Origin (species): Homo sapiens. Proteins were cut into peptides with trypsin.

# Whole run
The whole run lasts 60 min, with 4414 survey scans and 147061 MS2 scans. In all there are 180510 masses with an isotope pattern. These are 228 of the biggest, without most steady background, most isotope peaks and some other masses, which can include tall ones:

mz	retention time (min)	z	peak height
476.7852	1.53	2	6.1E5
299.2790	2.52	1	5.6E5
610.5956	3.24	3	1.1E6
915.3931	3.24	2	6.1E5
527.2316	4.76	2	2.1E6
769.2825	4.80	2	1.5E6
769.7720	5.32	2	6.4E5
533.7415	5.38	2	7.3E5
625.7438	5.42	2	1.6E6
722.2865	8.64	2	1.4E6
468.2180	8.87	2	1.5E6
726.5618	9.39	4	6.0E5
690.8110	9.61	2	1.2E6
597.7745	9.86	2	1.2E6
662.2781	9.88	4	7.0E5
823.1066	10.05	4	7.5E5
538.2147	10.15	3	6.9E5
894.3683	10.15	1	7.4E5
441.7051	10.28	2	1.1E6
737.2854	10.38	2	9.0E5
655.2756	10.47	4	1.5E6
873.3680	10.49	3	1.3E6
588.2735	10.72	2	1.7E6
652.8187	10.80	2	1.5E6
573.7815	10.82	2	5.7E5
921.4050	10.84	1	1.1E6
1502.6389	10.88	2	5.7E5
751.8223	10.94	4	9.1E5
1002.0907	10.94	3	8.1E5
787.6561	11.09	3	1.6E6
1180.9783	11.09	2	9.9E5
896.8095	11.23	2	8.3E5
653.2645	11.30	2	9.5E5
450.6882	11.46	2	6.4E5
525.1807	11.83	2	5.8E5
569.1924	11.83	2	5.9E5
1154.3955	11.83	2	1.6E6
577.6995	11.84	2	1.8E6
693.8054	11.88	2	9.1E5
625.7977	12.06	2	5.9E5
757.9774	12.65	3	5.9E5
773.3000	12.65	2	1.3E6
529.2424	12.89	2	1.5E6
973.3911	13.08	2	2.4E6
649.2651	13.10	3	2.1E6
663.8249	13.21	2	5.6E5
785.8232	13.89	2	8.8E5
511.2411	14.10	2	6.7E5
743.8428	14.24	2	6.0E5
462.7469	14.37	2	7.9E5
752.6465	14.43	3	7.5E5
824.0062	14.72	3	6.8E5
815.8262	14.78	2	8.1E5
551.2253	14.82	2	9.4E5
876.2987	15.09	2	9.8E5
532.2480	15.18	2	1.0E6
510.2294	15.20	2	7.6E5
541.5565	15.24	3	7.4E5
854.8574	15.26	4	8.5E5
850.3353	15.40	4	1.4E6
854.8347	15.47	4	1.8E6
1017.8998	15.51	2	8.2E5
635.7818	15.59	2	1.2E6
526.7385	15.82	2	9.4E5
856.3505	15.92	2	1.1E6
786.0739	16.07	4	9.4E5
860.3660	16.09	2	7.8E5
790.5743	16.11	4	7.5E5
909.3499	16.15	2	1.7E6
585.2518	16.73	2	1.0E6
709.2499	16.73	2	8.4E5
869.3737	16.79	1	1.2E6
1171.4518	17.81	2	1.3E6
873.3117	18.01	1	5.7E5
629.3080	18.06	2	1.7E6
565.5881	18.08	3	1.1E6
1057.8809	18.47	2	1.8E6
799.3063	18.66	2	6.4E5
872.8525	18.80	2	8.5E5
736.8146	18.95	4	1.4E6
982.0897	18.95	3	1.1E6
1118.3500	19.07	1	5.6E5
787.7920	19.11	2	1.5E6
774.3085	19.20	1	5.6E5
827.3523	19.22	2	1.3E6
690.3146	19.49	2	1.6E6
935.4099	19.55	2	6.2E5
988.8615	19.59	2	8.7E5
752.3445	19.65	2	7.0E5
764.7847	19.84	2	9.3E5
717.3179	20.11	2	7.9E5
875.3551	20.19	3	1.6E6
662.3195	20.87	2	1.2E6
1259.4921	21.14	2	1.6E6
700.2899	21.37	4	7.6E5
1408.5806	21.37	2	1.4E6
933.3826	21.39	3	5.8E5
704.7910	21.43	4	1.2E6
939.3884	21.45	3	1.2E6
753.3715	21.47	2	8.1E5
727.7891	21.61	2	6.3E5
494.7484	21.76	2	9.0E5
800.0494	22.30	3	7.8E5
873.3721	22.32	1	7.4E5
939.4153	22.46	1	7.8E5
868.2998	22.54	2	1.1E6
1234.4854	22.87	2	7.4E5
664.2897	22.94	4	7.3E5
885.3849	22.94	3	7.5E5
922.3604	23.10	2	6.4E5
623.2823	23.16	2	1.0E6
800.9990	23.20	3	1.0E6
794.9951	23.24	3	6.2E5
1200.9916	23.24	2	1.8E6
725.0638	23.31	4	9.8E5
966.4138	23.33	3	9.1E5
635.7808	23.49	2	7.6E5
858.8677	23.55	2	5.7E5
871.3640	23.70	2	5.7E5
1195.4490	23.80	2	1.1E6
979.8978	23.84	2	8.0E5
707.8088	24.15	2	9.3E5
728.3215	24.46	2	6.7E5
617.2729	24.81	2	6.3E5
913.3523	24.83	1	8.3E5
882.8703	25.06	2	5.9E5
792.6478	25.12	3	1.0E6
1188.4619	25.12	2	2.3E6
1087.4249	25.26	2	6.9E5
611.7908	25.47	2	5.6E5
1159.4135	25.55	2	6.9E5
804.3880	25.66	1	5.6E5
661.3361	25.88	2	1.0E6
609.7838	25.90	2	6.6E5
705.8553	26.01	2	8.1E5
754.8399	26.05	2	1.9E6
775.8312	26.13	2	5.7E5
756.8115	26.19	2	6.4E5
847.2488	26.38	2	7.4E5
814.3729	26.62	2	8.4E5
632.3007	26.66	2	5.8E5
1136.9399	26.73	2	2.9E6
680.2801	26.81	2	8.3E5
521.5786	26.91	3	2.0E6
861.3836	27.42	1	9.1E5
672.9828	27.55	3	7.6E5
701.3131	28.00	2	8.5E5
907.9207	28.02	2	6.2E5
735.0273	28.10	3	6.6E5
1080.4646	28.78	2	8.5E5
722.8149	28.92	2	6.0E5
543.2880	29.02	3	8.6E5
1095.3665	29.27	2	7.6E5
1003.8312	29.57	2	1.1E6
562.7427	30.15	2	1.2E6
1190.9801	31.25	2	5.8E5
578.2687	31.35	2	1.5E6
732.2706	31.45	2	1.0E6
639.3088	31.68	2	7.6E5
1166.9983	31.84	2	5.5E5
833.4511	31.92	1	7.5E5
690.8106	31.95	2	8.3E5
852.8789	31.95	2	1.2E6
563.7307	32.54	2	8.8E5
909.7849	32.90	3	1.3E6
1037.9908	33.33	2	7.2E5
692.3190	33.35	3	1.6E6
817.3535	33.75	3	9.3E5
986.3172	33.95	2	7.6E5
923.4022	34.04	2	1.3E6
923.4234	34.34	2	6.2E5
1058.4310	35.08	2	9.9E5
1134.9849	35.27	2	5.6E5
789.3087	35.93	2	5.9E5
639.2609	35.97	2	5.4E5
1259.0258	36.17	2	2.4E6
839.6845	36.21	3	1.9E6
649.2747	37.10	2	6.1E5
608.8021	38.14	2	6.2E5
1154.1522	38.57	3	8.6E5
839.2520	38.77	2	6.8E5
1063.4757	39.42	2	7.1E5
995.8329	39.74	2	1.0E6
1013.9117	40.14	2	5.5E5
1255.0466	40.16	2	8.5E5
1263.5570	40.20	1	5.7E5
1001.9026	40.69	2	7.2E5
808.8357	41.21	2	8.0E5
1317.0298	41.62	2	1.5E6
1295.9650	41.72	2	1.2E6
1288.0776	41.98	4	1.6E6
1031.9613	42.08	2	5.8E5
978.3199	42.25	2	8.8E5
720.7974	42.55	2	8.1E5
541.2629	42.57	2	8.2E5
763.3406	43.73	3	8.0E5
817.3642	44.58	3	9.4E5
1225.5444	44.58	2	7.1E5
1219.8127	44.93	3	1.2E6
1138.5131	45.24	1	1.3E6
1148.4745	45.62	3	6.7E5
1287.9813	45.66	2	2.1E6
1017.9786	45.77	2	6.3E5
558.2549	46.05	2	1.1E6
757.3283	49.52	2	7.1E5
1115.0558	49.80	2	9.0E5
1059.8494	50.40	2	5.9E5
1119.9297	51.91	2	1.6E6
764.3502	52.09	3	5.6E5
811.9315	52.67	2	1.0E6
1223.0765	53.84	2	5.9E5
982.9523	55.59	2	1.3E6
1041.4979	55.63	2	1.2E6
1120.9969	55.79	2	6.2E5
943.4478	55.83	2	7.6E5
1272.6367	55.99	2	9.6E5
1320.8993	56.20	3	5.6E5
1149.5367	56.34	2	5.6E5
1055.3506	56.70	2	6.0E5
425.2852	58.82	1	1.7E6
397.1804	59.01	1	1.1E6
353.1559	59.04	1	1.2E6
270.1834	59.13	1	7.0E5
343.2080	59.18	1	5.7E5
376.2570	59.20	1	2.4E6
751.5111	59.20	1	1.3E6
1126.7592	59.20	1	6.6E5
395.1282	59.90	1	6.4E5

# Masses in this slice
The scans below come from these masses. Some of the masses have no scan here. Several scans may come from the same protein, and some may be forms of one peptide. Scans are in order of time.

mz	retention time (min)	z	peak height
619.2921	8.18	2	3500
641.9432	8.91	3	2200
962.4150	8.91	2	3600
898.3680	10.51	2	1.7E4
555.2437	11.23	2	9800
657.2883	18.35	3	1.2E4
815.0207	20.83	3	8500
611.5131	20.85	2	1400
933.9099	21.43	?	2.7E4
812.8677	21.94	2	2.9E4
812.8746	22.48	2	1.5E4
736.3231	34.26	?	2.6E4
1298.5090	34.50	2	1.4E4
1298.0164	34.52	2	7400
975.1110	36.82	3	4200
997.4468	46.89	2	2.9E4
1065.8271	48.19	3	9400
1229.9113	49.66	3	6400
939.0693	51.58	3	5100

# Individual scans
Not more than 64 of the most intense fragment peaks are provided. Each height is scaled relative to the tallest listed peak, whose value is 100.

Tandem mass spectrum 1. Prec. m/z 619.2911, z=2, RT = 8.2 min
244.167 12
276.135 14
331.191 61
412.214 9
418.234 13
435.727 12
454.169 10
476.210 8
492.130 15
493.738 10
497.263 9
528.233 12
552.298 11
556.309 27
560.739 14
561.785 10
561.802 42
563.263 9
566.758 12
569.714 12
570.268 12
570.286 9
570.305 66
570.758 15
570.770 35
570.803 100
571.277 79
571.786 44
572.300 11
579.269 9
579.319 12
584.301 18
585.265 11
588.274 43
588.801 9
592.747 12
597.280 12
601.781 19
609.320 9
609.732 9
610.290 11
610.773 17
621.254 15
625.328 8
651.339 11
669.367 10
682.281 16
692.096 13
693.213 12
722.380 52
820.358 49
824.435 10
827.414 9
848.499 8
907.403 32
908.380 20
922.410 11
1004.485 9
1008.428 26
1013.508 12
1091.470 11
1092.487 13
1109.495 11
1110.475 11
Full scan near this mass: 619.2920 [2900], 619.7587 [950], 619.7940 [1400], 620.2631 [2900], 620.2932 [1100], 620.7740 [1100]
Best hit: KTSTPS(ph)PQPSK (0.99)
Marked peaks: 412.214 [y8-98^2], 418.234 [b4], 497.263 [b5-18], 556.309 [y5], 570.305 [parent-98^2], 584.301 [b6-98], 610.290 [parent-18^2], 610.773 [parent-17^2], 625.328 [y6-98], 682.281 [b6], 722.380 [y7-98], 820.358 [y7], 907.403 [b8], 1008.428 [y9], 1091.470 [b10], 1109.495 [y10]

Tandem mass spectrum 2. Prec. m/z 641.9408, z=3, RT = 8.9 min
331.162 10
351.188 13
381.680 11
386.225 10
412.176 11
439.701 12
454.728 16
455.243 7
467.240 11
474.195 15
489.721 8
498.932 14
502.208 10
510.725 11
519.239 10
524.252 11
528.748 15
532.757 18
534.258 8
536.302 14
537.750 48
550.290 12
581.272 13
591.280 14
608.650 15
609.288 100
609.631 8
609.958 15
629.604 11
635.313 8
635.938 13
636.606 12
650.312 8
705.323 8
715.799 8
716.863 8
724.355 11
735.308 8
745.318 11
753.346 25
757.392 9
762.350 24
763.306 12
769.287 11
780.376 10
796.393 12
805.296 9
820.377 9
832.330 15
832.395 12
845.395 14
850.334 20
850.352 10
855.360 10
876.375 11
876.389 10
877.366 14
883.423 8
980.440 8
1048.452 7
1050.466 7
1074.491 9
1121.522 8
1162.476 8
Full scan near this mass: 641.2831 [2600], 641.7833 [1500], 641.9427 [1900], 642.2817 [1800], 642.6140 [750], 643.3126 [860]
Best hit: KQS(ph)AGPNSPTGGGGGGGSGGTR (0.85); else KQSAGPNS(ph)PTGGGGGGGSGGTR (0.05)
These differ only in where the modification sits.
Marked peaks (first sequence): 381.680 [y10^2], 474.195 [b9^2], 528.748 [y14-18^2], 532.757 [b12-98^2], 534.258 [y6], 537.750 [y14^2], 581.272 [y15^2], 591.280 [y7], 609.288 [parent-98^3], 635.938 [parent-18^3], 705.323 [y9], 715.799 [b17-17^2], 745.318 [y10-17], 762.350 [y10], 763.306 [b7], 832.330 [b8-18], 850.352 [b8], 876.389 [y12], 1048.452 [b10], 1074.491 [y14], 1121.522 [b13-98], 1162.476 [b12]

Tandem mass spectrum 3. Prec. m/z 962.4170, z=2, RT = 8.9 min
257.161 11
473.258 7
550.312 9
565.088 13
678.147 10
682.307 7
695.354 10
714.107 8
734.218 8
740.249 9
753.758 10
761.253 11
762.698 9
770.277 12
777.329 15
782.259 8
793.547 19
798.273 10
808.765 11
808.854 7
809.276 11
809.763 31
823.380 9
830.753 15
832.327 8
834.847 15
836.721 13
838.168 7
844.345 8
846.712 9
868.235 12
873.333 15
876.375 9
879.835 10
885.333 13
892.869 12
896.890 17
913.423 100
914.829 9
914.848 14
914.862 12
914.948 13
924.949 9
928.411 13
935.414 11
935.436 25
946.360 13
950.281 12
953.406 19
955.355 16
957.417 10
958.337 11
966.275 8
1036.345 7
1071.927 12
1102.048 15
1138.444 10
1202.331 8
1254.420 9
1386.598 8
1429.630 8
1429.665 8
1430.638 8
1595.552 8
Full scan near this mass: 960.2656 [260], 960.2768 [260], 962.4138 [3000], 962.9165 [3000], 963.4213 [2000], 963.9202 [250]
Best hit: KQS(ph)AGPNSPTGGGGGGGSGGTR (0.30); else KQSAGPNS(ph)PTGGGGGGGSGGTR (0.20); else KQSAGPNSPTGGGGGGGS(ph)GGTR (0.05)
These differ only in where the modification sits.
Marked peaks (first sequence): 257.161 [b2], 832.327 [b8-18], 876.375 [y12], 913.423 [parent-98^2], 953.406 [parent-18^2], 1429.630 [y18], 1430.638 [y18+i]

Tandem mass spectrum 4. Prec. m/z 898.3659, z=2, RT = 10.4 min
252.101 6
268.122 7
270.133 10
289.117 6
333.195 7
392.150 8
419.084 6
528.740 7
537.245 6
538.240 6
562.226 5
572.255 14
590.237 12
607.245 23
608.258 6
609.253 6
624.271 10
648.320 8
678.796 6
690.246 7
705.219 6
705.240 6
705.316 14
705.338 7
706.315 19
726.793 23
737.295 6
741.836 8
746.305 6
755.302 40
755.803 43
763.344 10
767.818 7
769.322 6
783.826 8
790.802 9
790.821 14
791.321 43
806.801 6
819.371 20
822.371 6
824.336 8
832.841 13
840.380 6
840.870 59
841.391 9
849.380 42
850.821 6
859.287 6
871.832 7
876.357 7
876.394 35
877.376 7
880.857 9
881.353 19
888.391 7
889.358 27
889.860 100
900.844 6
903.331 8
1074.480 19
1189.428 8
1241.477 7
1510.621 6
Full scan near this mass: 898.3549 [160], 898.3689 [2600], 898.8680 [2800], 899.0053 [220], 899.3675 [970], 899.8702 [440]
Against scan 2, this peptide measures about 128.08 Da lighter. Recurring here: that scan's y9, y12 and y14.
Best hit: QSAGPNS(ph)PTGGGGGGGSGGTR (0.90)
Marked peaks: 528.740 [y14-18^2], 537.245 [b6-18], 572.255 [y15-98^2], 624.271 [b7-98], 705.219 [b7-17], 705.338 [y9], 706.315 [y18-98^2], 726.793 [y17^2], 741.836 [y19-98^2], 746.305 [y18-18^2], 755.302 [y18^2], 755.803 [y18^2+i], 790.821 [y19^2], 819.371 [y11], 822.371 [b9-98], 849.380 [parent-98^2], 876.394 [y12], 889.358 [parent-18^2], 889.860 [parent-17^2], 903.331 [b9-17], 1074.480 [y14], 1241.477 [y15]

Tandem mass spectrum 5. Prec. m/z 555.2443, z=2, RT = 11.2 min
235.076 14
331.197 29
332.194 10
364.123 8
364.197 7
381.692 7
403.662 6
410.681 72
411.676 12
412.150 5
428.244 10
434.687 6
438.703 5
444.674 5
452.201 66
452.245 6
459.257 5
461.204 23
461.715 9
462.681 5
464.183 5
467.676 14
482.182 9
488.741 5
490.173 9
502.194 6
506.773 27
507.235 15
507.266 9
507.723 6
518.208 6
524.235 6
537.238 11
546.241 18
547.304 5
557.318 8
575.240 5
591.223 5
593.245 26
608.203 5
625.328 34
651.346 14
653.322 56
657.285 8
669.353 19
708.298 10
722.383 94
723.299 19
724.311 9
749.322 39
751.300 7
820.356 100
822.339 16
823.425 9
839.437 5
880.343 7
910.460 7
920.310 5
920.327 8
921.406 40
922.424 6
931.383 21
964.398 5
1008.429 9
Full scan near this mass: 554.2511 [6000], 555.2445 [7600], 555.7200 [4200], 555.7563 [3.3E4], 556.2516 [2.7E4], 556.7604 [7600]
Best hit: TSTPS(ph)PQPSK (0.98)
Marked peaks: 331.197 [y3], 410.681 [y7^2], 452.201 [y8-18^2], 459.257 [y4], 461.204 [y8^2], 546.241 [parent-18^2], 625.328 [y6-98], 722.383 [y7-98], 723.299 [y6], 820.356 [y7], 823.425 [y8-98], 910.460 [y9-98], 921.406 [y8], 1008.429 [y9]

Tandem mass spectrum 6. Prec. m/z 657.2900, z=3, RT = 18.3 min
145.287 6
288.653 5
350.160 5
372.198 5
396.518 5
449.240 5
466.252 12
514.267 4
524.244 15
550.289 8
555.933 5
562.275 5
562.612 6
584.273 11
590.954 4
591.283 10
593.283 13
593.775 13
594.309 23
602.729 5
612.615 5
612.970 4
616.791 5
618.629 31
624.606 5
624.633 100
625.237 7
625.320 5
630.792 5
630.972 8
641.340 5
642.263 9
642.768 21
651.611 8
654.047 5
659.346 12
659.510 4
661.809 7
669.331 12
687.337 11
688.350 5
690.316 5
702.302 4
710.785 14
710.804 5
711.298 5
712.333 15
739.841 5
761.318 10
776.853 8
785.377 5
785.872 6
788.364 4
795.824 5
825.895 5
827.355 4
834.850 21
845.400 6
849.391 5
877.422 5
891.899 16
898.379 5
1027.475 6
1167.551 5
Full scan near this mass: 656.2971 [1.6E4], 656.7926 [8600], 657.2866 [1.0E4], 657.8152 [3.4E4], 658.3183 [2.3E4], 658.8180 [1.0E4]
Best hit: TSIFTHPS(ph)SSGGHQGPHR (0.35); else TSIFTHPSSS(ph)GGHQGPHR (0.30); else TSIFTHPSS(ph)SGGHQGPHR (0.25)
These differ only in where the modification sits.
Marked peaks (first sequence): 449.240 [b4], 466.252 [y4], 550.289 [b5], 593.283 [y12-98^2], 594.309 [y5], 624.633 [parent-98^3], 642.263 [y12^2], 651.611 [parent-17^3], 659.346 [a6], 661.809 [y13-98^2], 669.331 [b6-18], 687.337 [b6], 710.804 [y13^2], 712.333 [y14-98^2], 761.318 [y14^2], 785.872 [y15-98^2], 834.850 [y15^2], 845.400 [y8], 849.391 [b17-98^2], 898.379 [b17^2], 1027.475 [b10-98]

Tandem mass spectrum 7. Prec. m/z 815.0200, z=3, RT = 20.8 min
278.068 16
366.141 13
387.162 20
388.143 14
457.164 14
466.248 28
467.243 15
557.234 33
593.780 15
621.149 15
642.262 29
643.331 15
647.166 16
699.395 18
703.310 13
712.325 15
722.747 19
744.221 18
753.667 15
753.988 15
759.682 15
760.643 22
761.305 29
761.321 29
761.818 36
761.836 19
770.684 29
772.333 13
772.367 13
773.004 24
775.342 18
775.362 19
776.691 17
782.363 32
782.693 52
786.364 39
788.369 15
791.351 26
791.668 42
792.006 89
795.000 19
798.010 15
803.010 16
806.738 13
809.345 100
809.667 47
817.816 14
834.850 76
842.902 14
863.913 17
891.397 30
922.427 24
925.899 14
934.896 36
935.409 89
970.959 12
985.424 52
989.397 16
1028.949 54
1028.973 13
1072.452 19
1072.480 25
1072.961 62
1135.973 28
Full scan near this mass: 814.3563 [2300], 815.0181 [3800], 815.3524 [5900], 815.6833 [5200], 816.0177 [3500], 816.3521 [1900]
Best hit: AGGNSSTSIFTHPS(ph)SSGGHQGPHR (0.30); else AGGNSSTSIFTHPSS(ph)SGGHQGPHR (0.30); else AGGNSSTSIFTHPSSS(ph)GGHQGPHR (0.25)
These differ only in where the modification sits.
Marked peaks (first sequence): 387.162 [b5], 457.164 [b6-17], 466.248 [y4], 557.234 [b7-18], 642.262 [y12^2], 712.325 [y14-98^2], 761.321 [y14^2], 761.818 [y14^2+i], 772.333 [y22^3], 775.362 [b9], 782.363 [parent-98^3], 782.693 [parent-98^3+i], 809.345 [parent-17^3], 834.850 [y15^2], 891.397 [y16^2], 922.427 [b10], 925.899 [y17-18^2], 934.896 [y17^2], 985.424 [y18^2], 989.397 [b20^2], 1028.949 [y19^2], 1072.480 [y20^2]

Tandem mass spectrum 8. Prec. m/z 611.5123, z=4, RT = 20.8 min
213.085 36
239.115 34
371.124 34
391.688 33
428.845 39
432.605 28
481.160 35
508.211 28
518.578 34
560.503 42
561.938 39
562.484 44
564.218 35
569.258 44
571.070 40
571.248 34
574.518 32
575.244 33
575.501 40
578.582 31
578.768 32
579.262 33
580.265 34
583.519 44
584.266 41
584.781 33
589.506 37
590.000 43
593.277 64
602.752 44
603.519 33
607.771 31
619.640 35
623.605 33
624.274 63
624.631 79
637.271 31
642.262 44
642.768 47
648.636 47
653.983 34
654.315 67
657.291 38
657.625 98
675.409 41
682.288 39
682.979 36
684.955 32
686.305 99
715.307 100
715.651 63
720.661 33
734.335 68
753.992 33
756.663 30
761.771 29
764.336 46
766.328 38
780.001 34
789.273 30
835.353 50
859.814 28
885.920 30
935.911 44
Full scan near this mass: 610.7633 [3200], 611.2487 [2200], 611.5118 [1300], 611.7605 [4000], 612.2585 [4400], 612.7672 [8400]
Best hit: AGGNSSTSIFTHPSS(ph)SGGHQGPHR (0.25); else AGGNSSTSIFTHPSSS(ph)GGHQGPHR (0.20); else AGGNSSTSIFTHPS(ph)SSGGHQGPHR (0.15)
These differ only in where the modification sits.
Marked peaks (first sequence): 575.244 [b7], 593.277 [y12-98^2], 623.605 [y17^3], 642.262 [y12^2], 642.768 [y12^2+i], 657.291 [y18^3], 686.305 [y19^3], 715.307 [y20^3], 885.920 [y17-98^2]

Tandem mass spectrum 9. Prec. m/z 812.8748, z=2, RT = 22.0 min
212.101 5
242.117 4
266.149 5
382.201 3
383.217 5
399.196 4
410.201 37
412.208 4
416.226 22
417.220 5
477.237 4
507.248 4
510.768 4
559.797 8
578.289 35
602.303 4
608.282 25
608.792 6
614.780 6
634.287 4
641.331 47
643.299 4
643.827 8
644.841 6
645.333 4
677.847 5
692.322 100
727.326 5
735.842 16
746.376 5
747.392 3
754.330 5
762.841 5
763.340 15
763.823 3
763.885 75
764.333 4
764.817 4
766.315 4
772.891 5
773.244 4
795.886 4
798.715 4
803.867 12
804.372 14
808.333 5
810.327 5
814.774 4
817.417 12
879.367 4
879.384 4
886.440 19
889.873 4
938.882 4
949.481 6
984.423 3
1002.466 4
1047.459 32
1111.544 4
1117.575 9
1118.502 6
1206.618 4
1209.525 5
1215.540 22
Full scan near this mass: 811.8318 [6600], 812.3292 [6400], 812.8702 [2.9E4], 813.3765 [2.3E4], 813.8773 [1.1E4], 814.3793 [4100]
Best hit: GPSPAPAPAAS(ph)PQPGSR (0.95)
Marked peaks: 242.117 [b3], 266.149 [PAP internal], 399.196 [y4-17], 410.201 [b5], 416.226 [y4], 507.248 [b6], 510.768 [y11-98^2], 578.289 [b7], 608.282 [y12^2], 641.331 [y6], 692.322 [y14^2], 727.326 [y15-17^2], 735.842 [y15^2], 746.376 [b9], 763.885 [parent-98^2], 803.867 [parent-18^2], 804.372 [parent-17^2], 808.333 [y7], 817.417 [b10], 879.367 [y8], 886.440 [b11-98], 949.481 [y10-98], 984.423 [b11], 1047.459 [y10], 1111.544 [b13-98], 1117.575 [y12-98], 1118.502 [y11], 1209.525 [b13], 1215.540 [y12]

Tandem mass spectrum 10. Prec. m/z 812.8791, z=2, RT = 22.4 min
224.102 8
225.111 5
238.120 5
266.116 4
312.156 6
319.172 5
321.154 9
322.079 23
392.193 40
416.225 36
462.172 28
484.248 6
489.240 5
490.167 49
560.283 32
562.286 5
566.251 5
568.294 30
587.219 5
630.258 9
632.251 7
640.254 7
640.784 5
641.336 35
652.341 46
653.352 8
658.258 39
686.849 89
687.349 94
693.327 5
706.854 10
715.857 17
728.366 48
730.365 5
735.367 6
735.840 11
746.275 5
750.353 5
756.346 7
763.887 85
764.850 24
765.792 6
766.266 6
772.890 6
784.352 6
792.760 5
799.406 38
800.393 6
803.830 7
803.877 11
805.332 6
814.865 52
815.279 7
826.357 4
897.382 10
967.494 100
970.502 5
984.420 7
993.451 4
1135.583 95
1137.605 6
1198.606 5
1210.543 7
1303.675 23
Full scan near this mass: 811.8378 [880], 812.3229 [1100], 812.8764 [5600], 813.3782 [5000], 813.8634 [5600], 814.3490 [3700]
The same precursor as scan 9 and at about the same time. A modification may sit on another residue here, which would move the fragments between the two sites. Recurring here: scan 9's b11, y4, y6 and y15^2.
Best hit: GPS(ph)PAPAPAASPQPGSR (0.99)
Marked peaks: 224.102 [b3-98], 319.172 [y3], 321.154 [b4-98], 322.079 [b3], 392.193 [b5-98], 416.225 [y4], 462.172 [a5], 484.248 [y10^2], 489.240 [b6-98], 490.167 [b5], 560.283 [b7-98], 568.294 [y12^2], 587.219 [b6], 640.254 [b7-18], 641.336 [y6], 652.341 [y14^2], 658.258 [b7], 686.849 [y15-98^2], 687.349 [y15-98^2+i], 728.366 [y7], 735.367 [y16-98^2], 735.840 [y15^2], 763.887 [parent-98^2], 799.406 [y8], 803.877 [parent-18^2], 826.357 [b9], 897.382 [b10], 967.494 [y10], 984.420 [b11], 1135.583 [y12], 1303.675 [y14]

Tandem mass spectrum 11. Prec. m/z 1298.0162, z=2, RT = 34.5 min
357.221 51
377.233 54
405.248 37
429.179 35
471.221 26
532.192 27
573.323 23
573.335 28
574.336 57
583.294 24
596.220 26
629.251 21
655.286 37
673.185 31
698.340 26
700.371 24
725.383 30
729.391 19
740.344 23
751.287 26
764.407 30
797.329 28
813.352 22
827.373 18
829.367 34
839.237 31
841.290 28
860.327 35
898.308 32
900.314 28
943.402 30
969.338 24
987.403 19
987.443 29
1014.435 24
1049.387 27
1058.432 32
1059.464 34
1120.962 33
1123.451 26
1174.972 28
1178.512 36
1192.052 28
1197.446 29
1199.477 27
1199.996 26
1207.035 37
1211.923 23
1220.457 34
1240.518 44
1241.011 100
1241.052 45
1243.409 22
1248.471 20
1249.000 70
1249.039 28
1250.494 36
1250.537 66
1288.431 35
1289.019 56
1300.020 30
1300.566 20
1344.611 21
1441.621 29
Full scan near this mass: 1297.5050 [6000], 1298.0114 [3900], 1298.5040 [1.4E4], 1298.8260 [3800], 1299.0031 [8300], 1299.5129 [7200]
Best hit: HTGMASIDSS(ph)APETTSDSS(ph)PTLSR (0.20); else HTGMASIDSSAPETTS(ph)DSS(ph)PTLSR (0.05); else HTGMASIDS(ph)SAPETTSDSS(ph)PTLSR (0.05); else HTGMASIDSS(ph)APETTSDS(ph)SPTLSR (0.05)
These differ only in where the modification sits.
Marked peaks (first sequence): 357.221 [y3-18], 573.335 [y5], 698.340 [b7], 729.391 [y7-98], 740.344 [y6], 813.352 [b8], 827.373 [y7], 1049.387 [b10-18], 1249.039 [parent-98^2], 1289.019 [parent-18^2]

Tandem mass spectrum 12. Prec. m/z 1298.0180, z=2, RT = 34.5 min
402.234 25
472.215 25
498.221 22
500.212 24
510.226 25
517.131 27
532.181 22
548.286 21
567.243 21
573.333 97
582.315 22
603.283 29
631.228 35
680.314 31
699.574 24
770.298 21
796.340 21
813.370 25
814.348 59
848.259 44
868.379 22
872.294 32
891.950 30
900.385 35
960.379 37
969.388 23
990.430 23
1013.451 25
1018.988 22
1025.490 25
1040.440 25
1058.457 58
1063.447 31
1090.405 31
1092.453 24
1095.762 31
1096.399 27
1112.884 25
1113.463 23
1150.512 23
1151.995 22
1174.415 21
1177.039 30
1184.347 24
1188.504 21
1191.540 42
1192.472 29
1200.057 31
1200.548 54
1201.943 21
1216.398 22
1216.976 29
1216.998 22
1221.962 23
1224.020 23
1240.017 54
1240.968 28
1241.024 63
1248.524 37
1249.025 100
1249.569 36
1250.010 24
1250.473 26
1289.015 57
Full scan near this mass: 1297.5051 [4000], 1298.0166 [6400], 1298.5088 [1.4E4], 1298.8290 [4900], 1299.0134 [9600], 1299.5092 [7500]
Best hit: HTGMASIDSSAPETTS(ph)DSS(ph)PTLSR (0.20); else HTGMASIDSSAPETTSDS(ph)S(ph)PTLSR (0.20); else HTGMASIDSSAPET(ph)TSDSS(ph)PTLSR (0.10); else HTGMASIDSSAPETT(ph)SDSS(ph)PTLSR (0.05)
These differ only in where the modification sits.
Marked peaks (first sequence): 498.221 [b5], 567.243 [b6-18], 573.333 [y5], 680.314 [b7-18], 813.370 [b8], 900.385 [b9], 1040.440 [b11-18], 1058.457 [b11], 1201.943 [b23-18^2], 1249.025 [parent-98^2], 1289.015 [parent-18^2]

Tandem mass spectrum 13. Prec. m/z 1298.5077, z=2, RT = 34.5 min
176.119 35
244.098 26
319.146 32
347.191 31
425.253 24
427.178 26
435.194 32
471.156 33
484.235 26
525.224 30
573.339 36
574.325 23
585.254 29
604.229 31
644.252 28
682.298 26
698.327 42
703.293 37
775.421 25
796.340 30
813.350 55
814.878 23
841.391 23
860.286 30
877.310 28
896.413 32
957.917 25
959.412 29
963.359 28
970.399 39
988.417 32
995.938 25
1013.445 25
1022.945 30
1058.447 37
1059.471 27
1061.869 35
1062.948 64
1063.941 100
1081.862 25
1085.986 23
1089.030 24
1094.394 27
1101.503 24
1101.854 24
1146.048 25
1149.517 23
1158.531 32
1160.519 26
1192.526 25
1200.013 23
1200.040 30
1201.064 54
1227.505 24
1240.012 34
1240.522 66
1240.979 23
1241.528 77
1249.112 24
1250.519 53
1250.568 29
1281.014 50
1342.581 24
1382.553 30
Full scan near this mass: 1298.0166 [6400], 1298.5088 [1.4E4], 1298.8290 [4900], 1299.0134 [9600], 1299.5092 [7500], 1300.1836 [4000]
Best hit: HTGMASIDSSAPETTSDS(ph)S(ph)PTLSR picked at isotope +1 (0.25); else HTGMASIDSSAPETTS(ph)DSS(ph)PTLSR picked at isotope +1 (0.20); else HTGMASIDSSAPET(ph)TSDSS(ph)PTLSR picked at isotope +1 (0.05); else HTGMASIDSSAPETT(ph)SDSS(ph)PTLSR picked at isotope +1 (0.05)
These differ only in where the modification sits.
Marked peaks (first sequence): 427.178 [b4], 573.339 [y5], 585.254 [b6], 698.327 [b7], 813.350 [b8], 1058.447 [b11]

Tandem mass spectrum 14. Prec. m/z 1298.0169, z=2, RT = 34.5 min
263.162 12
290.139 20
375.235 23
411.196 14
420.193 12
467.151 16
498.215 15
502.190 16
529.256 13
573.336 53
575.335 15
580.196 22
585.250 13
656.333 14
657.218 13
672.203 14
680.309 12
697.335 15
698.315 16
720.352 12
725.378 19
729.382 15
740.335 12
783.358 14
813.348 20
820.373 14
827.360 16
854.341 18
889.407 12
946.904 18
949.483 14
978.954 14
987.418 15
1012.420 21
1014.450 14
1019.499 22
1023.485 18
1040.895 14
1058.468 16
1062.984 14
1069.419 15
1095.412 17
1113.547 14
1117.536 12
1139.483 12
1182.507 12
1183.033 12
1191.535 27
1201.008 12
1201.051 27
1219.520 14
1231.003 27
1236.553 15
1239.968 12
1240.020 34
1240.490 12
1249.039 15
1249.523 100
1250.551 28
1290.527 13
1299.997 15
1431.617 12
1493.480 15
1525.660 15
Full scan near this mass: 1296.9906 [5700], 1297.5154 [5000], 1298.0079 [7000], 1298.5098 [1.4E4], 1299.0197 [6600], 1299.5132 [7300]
Best hit: HTGMASIDSSAPETTS(ph)DSS(ph)PTLSR (0.35); else HTGMASIDSSAPET(ph)TSDSS(ph)PTLSR (0.25); else HTGMASIDSSAPETT(ph)SDSS(ph)PTLSR (0.20)
These differ only in where the modification sits.
Marked peaks (first sequence): 375.235 [y3], 498.215 [b5], 573.336 [y5], 585.250 [b6], 680.309 [b7-18], 729.382 [y7-98], 740.335 [y6], 813.348 [b8], 827.360 [y7], 987.418 [b10], 1040.895 [y19-17^2], 1058.468 [b11], 1249.039 [parent-98^2]

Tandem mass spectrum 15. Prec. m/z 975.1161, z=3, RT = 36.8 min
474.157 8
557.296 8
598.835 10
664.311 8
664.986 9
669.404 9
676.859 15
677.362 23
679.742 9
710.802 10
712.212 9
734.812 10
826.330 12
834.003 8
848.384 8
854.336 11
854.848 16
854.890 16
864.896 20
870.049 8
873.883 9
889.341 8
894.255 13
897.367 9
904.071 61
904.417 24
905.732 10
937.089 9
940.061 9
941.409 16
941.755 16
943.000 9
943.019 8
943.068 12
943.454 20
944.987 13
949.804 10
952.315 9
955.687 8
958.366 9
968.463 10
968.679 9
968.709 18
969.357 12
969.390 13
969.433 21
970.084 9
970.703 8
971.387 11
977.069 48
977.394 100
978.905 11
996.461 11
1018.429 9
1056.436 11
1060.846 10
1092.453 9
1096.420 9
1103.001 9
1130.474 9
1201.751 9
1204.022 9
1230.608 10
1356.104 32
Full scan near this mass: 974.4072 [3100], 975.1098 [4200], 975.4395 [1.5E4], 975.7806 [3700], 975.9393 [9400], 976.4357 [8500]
Best hit: NVPESSPHS(ph)PC(cam)EGLPSEAALTPRPEGK (0.40); else NVPESS(ph)PHSPC(cam)EGLPSEAALTPRPEGK (0.10)
These differ only in where the modification sits.
Marked peaks (first sequence): 676.859 [y13^2], 677.362 [y13^2+i], 826.330 [b15-17^2], 848.384 [b8], 969.390 [b18-18^2], 969.433 [parent-17^3]

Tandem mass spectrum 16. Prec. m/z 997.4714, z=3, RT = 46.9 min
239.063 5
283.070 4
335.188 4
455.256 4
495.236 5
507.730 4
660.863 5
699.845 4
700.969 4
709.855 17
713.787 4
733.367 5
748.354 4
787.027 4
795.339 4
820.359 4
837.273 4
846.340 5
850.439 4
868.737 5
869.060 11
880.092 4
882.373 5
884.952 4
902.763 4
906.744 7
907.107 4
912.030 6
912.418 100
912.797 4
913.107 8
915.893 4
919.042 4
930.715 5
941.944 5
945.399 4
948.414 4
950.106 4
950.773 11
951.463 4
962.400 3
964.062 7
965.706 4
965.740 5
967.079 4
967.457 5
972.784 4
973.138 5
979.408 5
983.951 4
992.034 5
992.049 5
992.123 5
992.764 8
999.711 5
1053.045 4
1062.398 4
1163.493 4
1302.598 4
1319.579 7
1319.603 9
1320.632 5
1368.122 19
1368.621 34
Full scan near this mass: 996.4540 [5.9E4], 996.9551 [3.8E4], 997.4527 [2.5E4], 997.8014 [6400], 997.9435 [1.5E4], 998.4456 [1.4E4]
Best hit: ATAPEAPS(ph)PPSADVNSPPPLPPPTS(ph)PGGPK (0.30); else ATAPEAPSPPSADVNS(ph)PPPLPPPTS(ph)PGGPK (0.15)
These differ only in where the modification sits.
Marked peaks (first sequence): 455.256 [y5], 507.730 [y10^2], 660.863 [y14-98^2], 709.855 [y14^2], 820.359 [y8]

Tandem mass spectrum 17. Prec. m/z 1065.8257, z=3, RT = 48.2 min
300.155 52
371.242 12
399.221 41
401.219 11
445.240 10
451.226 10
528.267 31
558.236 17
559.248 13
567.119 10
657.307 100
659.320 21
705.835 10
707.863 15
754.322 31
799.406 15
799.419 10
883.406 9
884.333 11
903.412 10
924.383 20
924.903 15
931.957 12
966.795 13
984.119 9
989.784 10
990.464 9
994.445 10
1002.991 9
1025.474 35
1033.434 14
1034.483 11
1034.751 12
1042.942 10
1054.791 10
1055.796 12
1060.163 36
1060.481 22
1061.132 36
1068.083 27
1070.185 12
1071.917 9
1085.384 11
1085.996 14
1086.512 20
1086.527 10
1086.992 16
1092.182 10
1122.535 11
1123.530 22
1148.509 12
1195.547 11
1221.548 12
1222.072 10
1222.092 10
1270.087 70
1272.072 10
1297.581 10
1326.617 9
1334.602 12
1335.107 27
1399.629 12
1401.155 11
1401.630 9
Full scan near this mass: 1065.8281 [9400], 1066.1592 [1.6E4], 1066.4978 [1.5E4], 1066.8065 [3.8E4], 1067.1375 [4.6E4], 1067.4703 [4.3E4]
Best hit: VEAVEEPEAAPILGPGEPGPQAPSRT(ph)PS(ph)PR (0.45); else VEAVEEPEAAPILGPGEPGPQAPS(ph)RTPS(ph)PR (0.30); else VEAVEEPEAAPILGPGEPGPQAPS(ph)RT(ph)PSPR (0.15)
These differ only in where the modification sits.
Marked peaks (first sequence): 300.155 [b3], 399.221 [b4], 451.226 [PGPQA internal], 528.267 [b5], 657.307 [b6], 754.322 [y13^2], 883.406 [b8], 924.383 [y17^2], 931.957 [y18-98^2], 989.784 [y28^3], 1025.474 [b10], 1060.163 [parent-17^3], 1085.996 [y20^2], 1122.535 [b11], 1148.509 [y22-17^2], 1221.548 [y23^2], 1270.087 [y24^2], 1334.602 [y25^2], 1335.107 [y25^2+i]

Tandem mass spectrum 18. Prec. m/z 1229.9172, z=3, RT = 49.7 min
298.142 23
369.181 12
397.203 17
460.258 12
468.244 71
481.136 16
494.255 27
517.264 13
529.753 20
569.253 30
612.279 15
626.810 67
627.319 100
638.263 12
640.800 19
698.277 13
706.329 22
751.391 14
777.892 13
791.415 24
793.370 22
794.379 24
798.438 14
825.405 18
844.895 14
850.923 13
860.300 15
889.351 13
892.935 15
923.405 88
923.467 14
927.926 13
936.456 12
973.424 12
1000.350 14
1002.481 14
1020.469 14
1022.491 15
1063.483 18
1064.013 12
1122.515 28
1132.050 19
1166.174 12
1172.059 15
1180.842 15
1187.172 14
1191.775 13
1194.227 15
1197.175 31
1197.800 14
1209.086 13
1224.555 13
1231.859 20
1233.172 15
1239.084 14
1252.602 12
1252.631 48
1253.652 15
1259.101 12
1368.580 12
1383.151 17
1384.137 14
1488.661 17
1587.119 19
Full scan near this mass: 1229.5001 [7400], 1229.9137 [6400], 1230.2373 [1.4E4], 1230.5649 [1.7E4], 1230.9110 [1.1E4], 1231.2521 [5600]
Best hit: DGLGPEPQEPPPGPPPS(ph)PAAAPEAVPPPPAPPSYSDK (0.90)
Marked peaks: 397.203 [LGPE internal], 494.255 [PEAVP internal], 529.753 [y10^2], 569.253 [b6], 626.810 [y12^2], 793.370 [y7], 794.379 [b8], 923.405 [b9], 1020.469 [b10], 1063.483 [y21^2], 1209.086 [y24^2], 1252.631 [y12], 1383.151 [y28^2]

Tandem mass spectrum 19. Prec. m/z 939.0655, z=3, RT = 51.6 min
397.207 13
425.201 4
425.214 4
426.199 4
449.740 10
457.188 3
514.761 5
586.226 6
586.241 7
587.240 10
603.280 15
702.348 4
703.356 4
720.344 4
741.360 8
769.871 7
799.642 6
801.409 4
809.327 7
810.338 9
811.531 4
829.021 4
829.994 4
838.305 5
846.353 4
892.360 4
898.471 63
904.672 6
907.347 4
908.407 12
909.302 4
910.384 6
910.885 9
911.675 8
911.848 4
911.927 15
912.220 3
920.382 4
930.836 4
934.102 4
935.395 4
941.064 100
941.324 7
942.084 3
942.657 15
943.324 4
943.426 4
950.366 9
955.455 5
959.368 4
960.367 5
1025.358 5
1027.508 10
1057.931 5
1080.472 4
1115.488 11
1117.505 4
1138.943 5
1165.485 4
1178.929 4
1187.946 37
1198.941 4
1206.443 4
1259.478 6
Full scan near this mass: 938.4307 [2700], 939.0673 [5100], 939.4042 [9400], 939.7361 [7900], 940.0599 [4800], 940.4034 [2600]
Best hit: PTEEEPGS(ph)PWSGPDELEPVVQDGQR (0.80); else PTEEEPGSPWS(ph)GPDELEPVVQDGQR (0.10)
These differ only in where the modification sits.
Marked peaks (first sequence): 449.740 [y8^2], 457.188 [b4], 586.226 [b5], 603.280 [y5], 702.348 [y6], 741.360 [y13^2], 769.871 [y14^2], 801.409 [y7], 809.327 [b8-98], 898.471 [y8], 1027.508 [y9], 1115.488 [y20^2]

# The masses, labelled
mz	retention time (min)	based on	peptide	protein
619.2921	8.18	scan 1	KTSTPS(ph)PQPSK	SMC5
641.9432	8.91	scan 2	KQS(ph)AGPNSPTGGGGGGGSGGTR (site uncertain)	ZSWIM8
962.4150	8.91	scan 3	KQS(ph)AGPNSPTGGGGGGGSGGTR (only a guess)	ZSWIM8, if the peptide is right
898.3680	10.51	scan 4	QSAGPNS(ph)PTGGGGGGGSGGTR	ZSWIM8
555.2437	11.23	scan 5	TSTPS(ph)PQPSK	SMC5
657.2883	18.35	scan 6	TSIFTHPS(ph)SSGGHQGPHR (site uncertain)	ZSWIM8
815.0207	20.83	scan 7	AGGNSSTSIFTHPS(ph)SSGGHQGPHR (site uncertain)	ZSWIM8
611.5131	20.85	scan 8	AGGNSSTSIFTHPSS(ph)SGGHQGPHR (only a guess)	ZSWIM8, if the peptide is right
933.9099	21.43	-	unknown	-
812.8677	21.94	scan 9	GPSPAPAPAAS(ph)PQPGSR	ZFPM1
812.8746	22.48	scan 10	GPS(ph)PAPAPAASPQPGSR	ZFPM1
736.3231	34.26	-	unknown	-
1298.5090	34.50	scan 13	HTGMASIDSSAPETTSDS(ph)S(ph)PTLSR picked at isotope +1 (only a guess)	ZSWIM8, if the peptide is right
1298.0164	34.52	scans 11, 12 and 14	HTGMASIDSSAPETTS(ph)DSS(ph)PTLSR (only a guess)	ZSWIM8, if the peptide is right
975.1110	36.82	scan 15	NVPESSPHS(ph)PC(cam)EGLPSEAALTPRPEGK (only a guess)	ZSWIM8, if the peptide is right
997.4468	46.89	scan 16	ATAPEAPS(ph)PPSADVNSPPPLPPPTS(ph)PGGPK (only a guess)	ZFPM1, if the peptide is right
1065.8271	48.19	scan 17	VEAVEEPEAAPILGPGEPGPQAPSRT(ph)PS(ph)PR (site uncertain)	ZFPM1
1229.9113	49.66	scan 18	DGLGPEPQEPPPGPPPS(ph)PAAAPEAVPPPPAPPSYSDK	ZFPM1
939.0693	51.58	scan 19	PTEEEPGS(ph)PWSGPDELEPVVQDGQR (site uncertain)	ZFPM1

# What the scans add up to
- Scans 1 and 5: 2 peptides of Structural maintenance of chromosomes protein 5 (SMC5, Q8IY18). These scans cover residues 7-17 of its 1101 residues.
- Scans 2, 4, 6 and 7: 4 peptides of Zinc finger SWIM domain-containing protein 8 (ZSWIM8, A7E2V4). These scans cover residues 46-67 and 1252-1275 of its 1837 residues. Scans 3, 8, 11, 12, 13, 14 and 15 may belong here too.
- Scans 9, 10, 17, 18 and 19: 4 peptides of Zinc finger protein ZFPM1 (ZFPM1, Q8IX07). These scans cover residues 77-101, 464-493, 899-915 and 919-955 of its 1006 residues. Scan 16 may belong here too.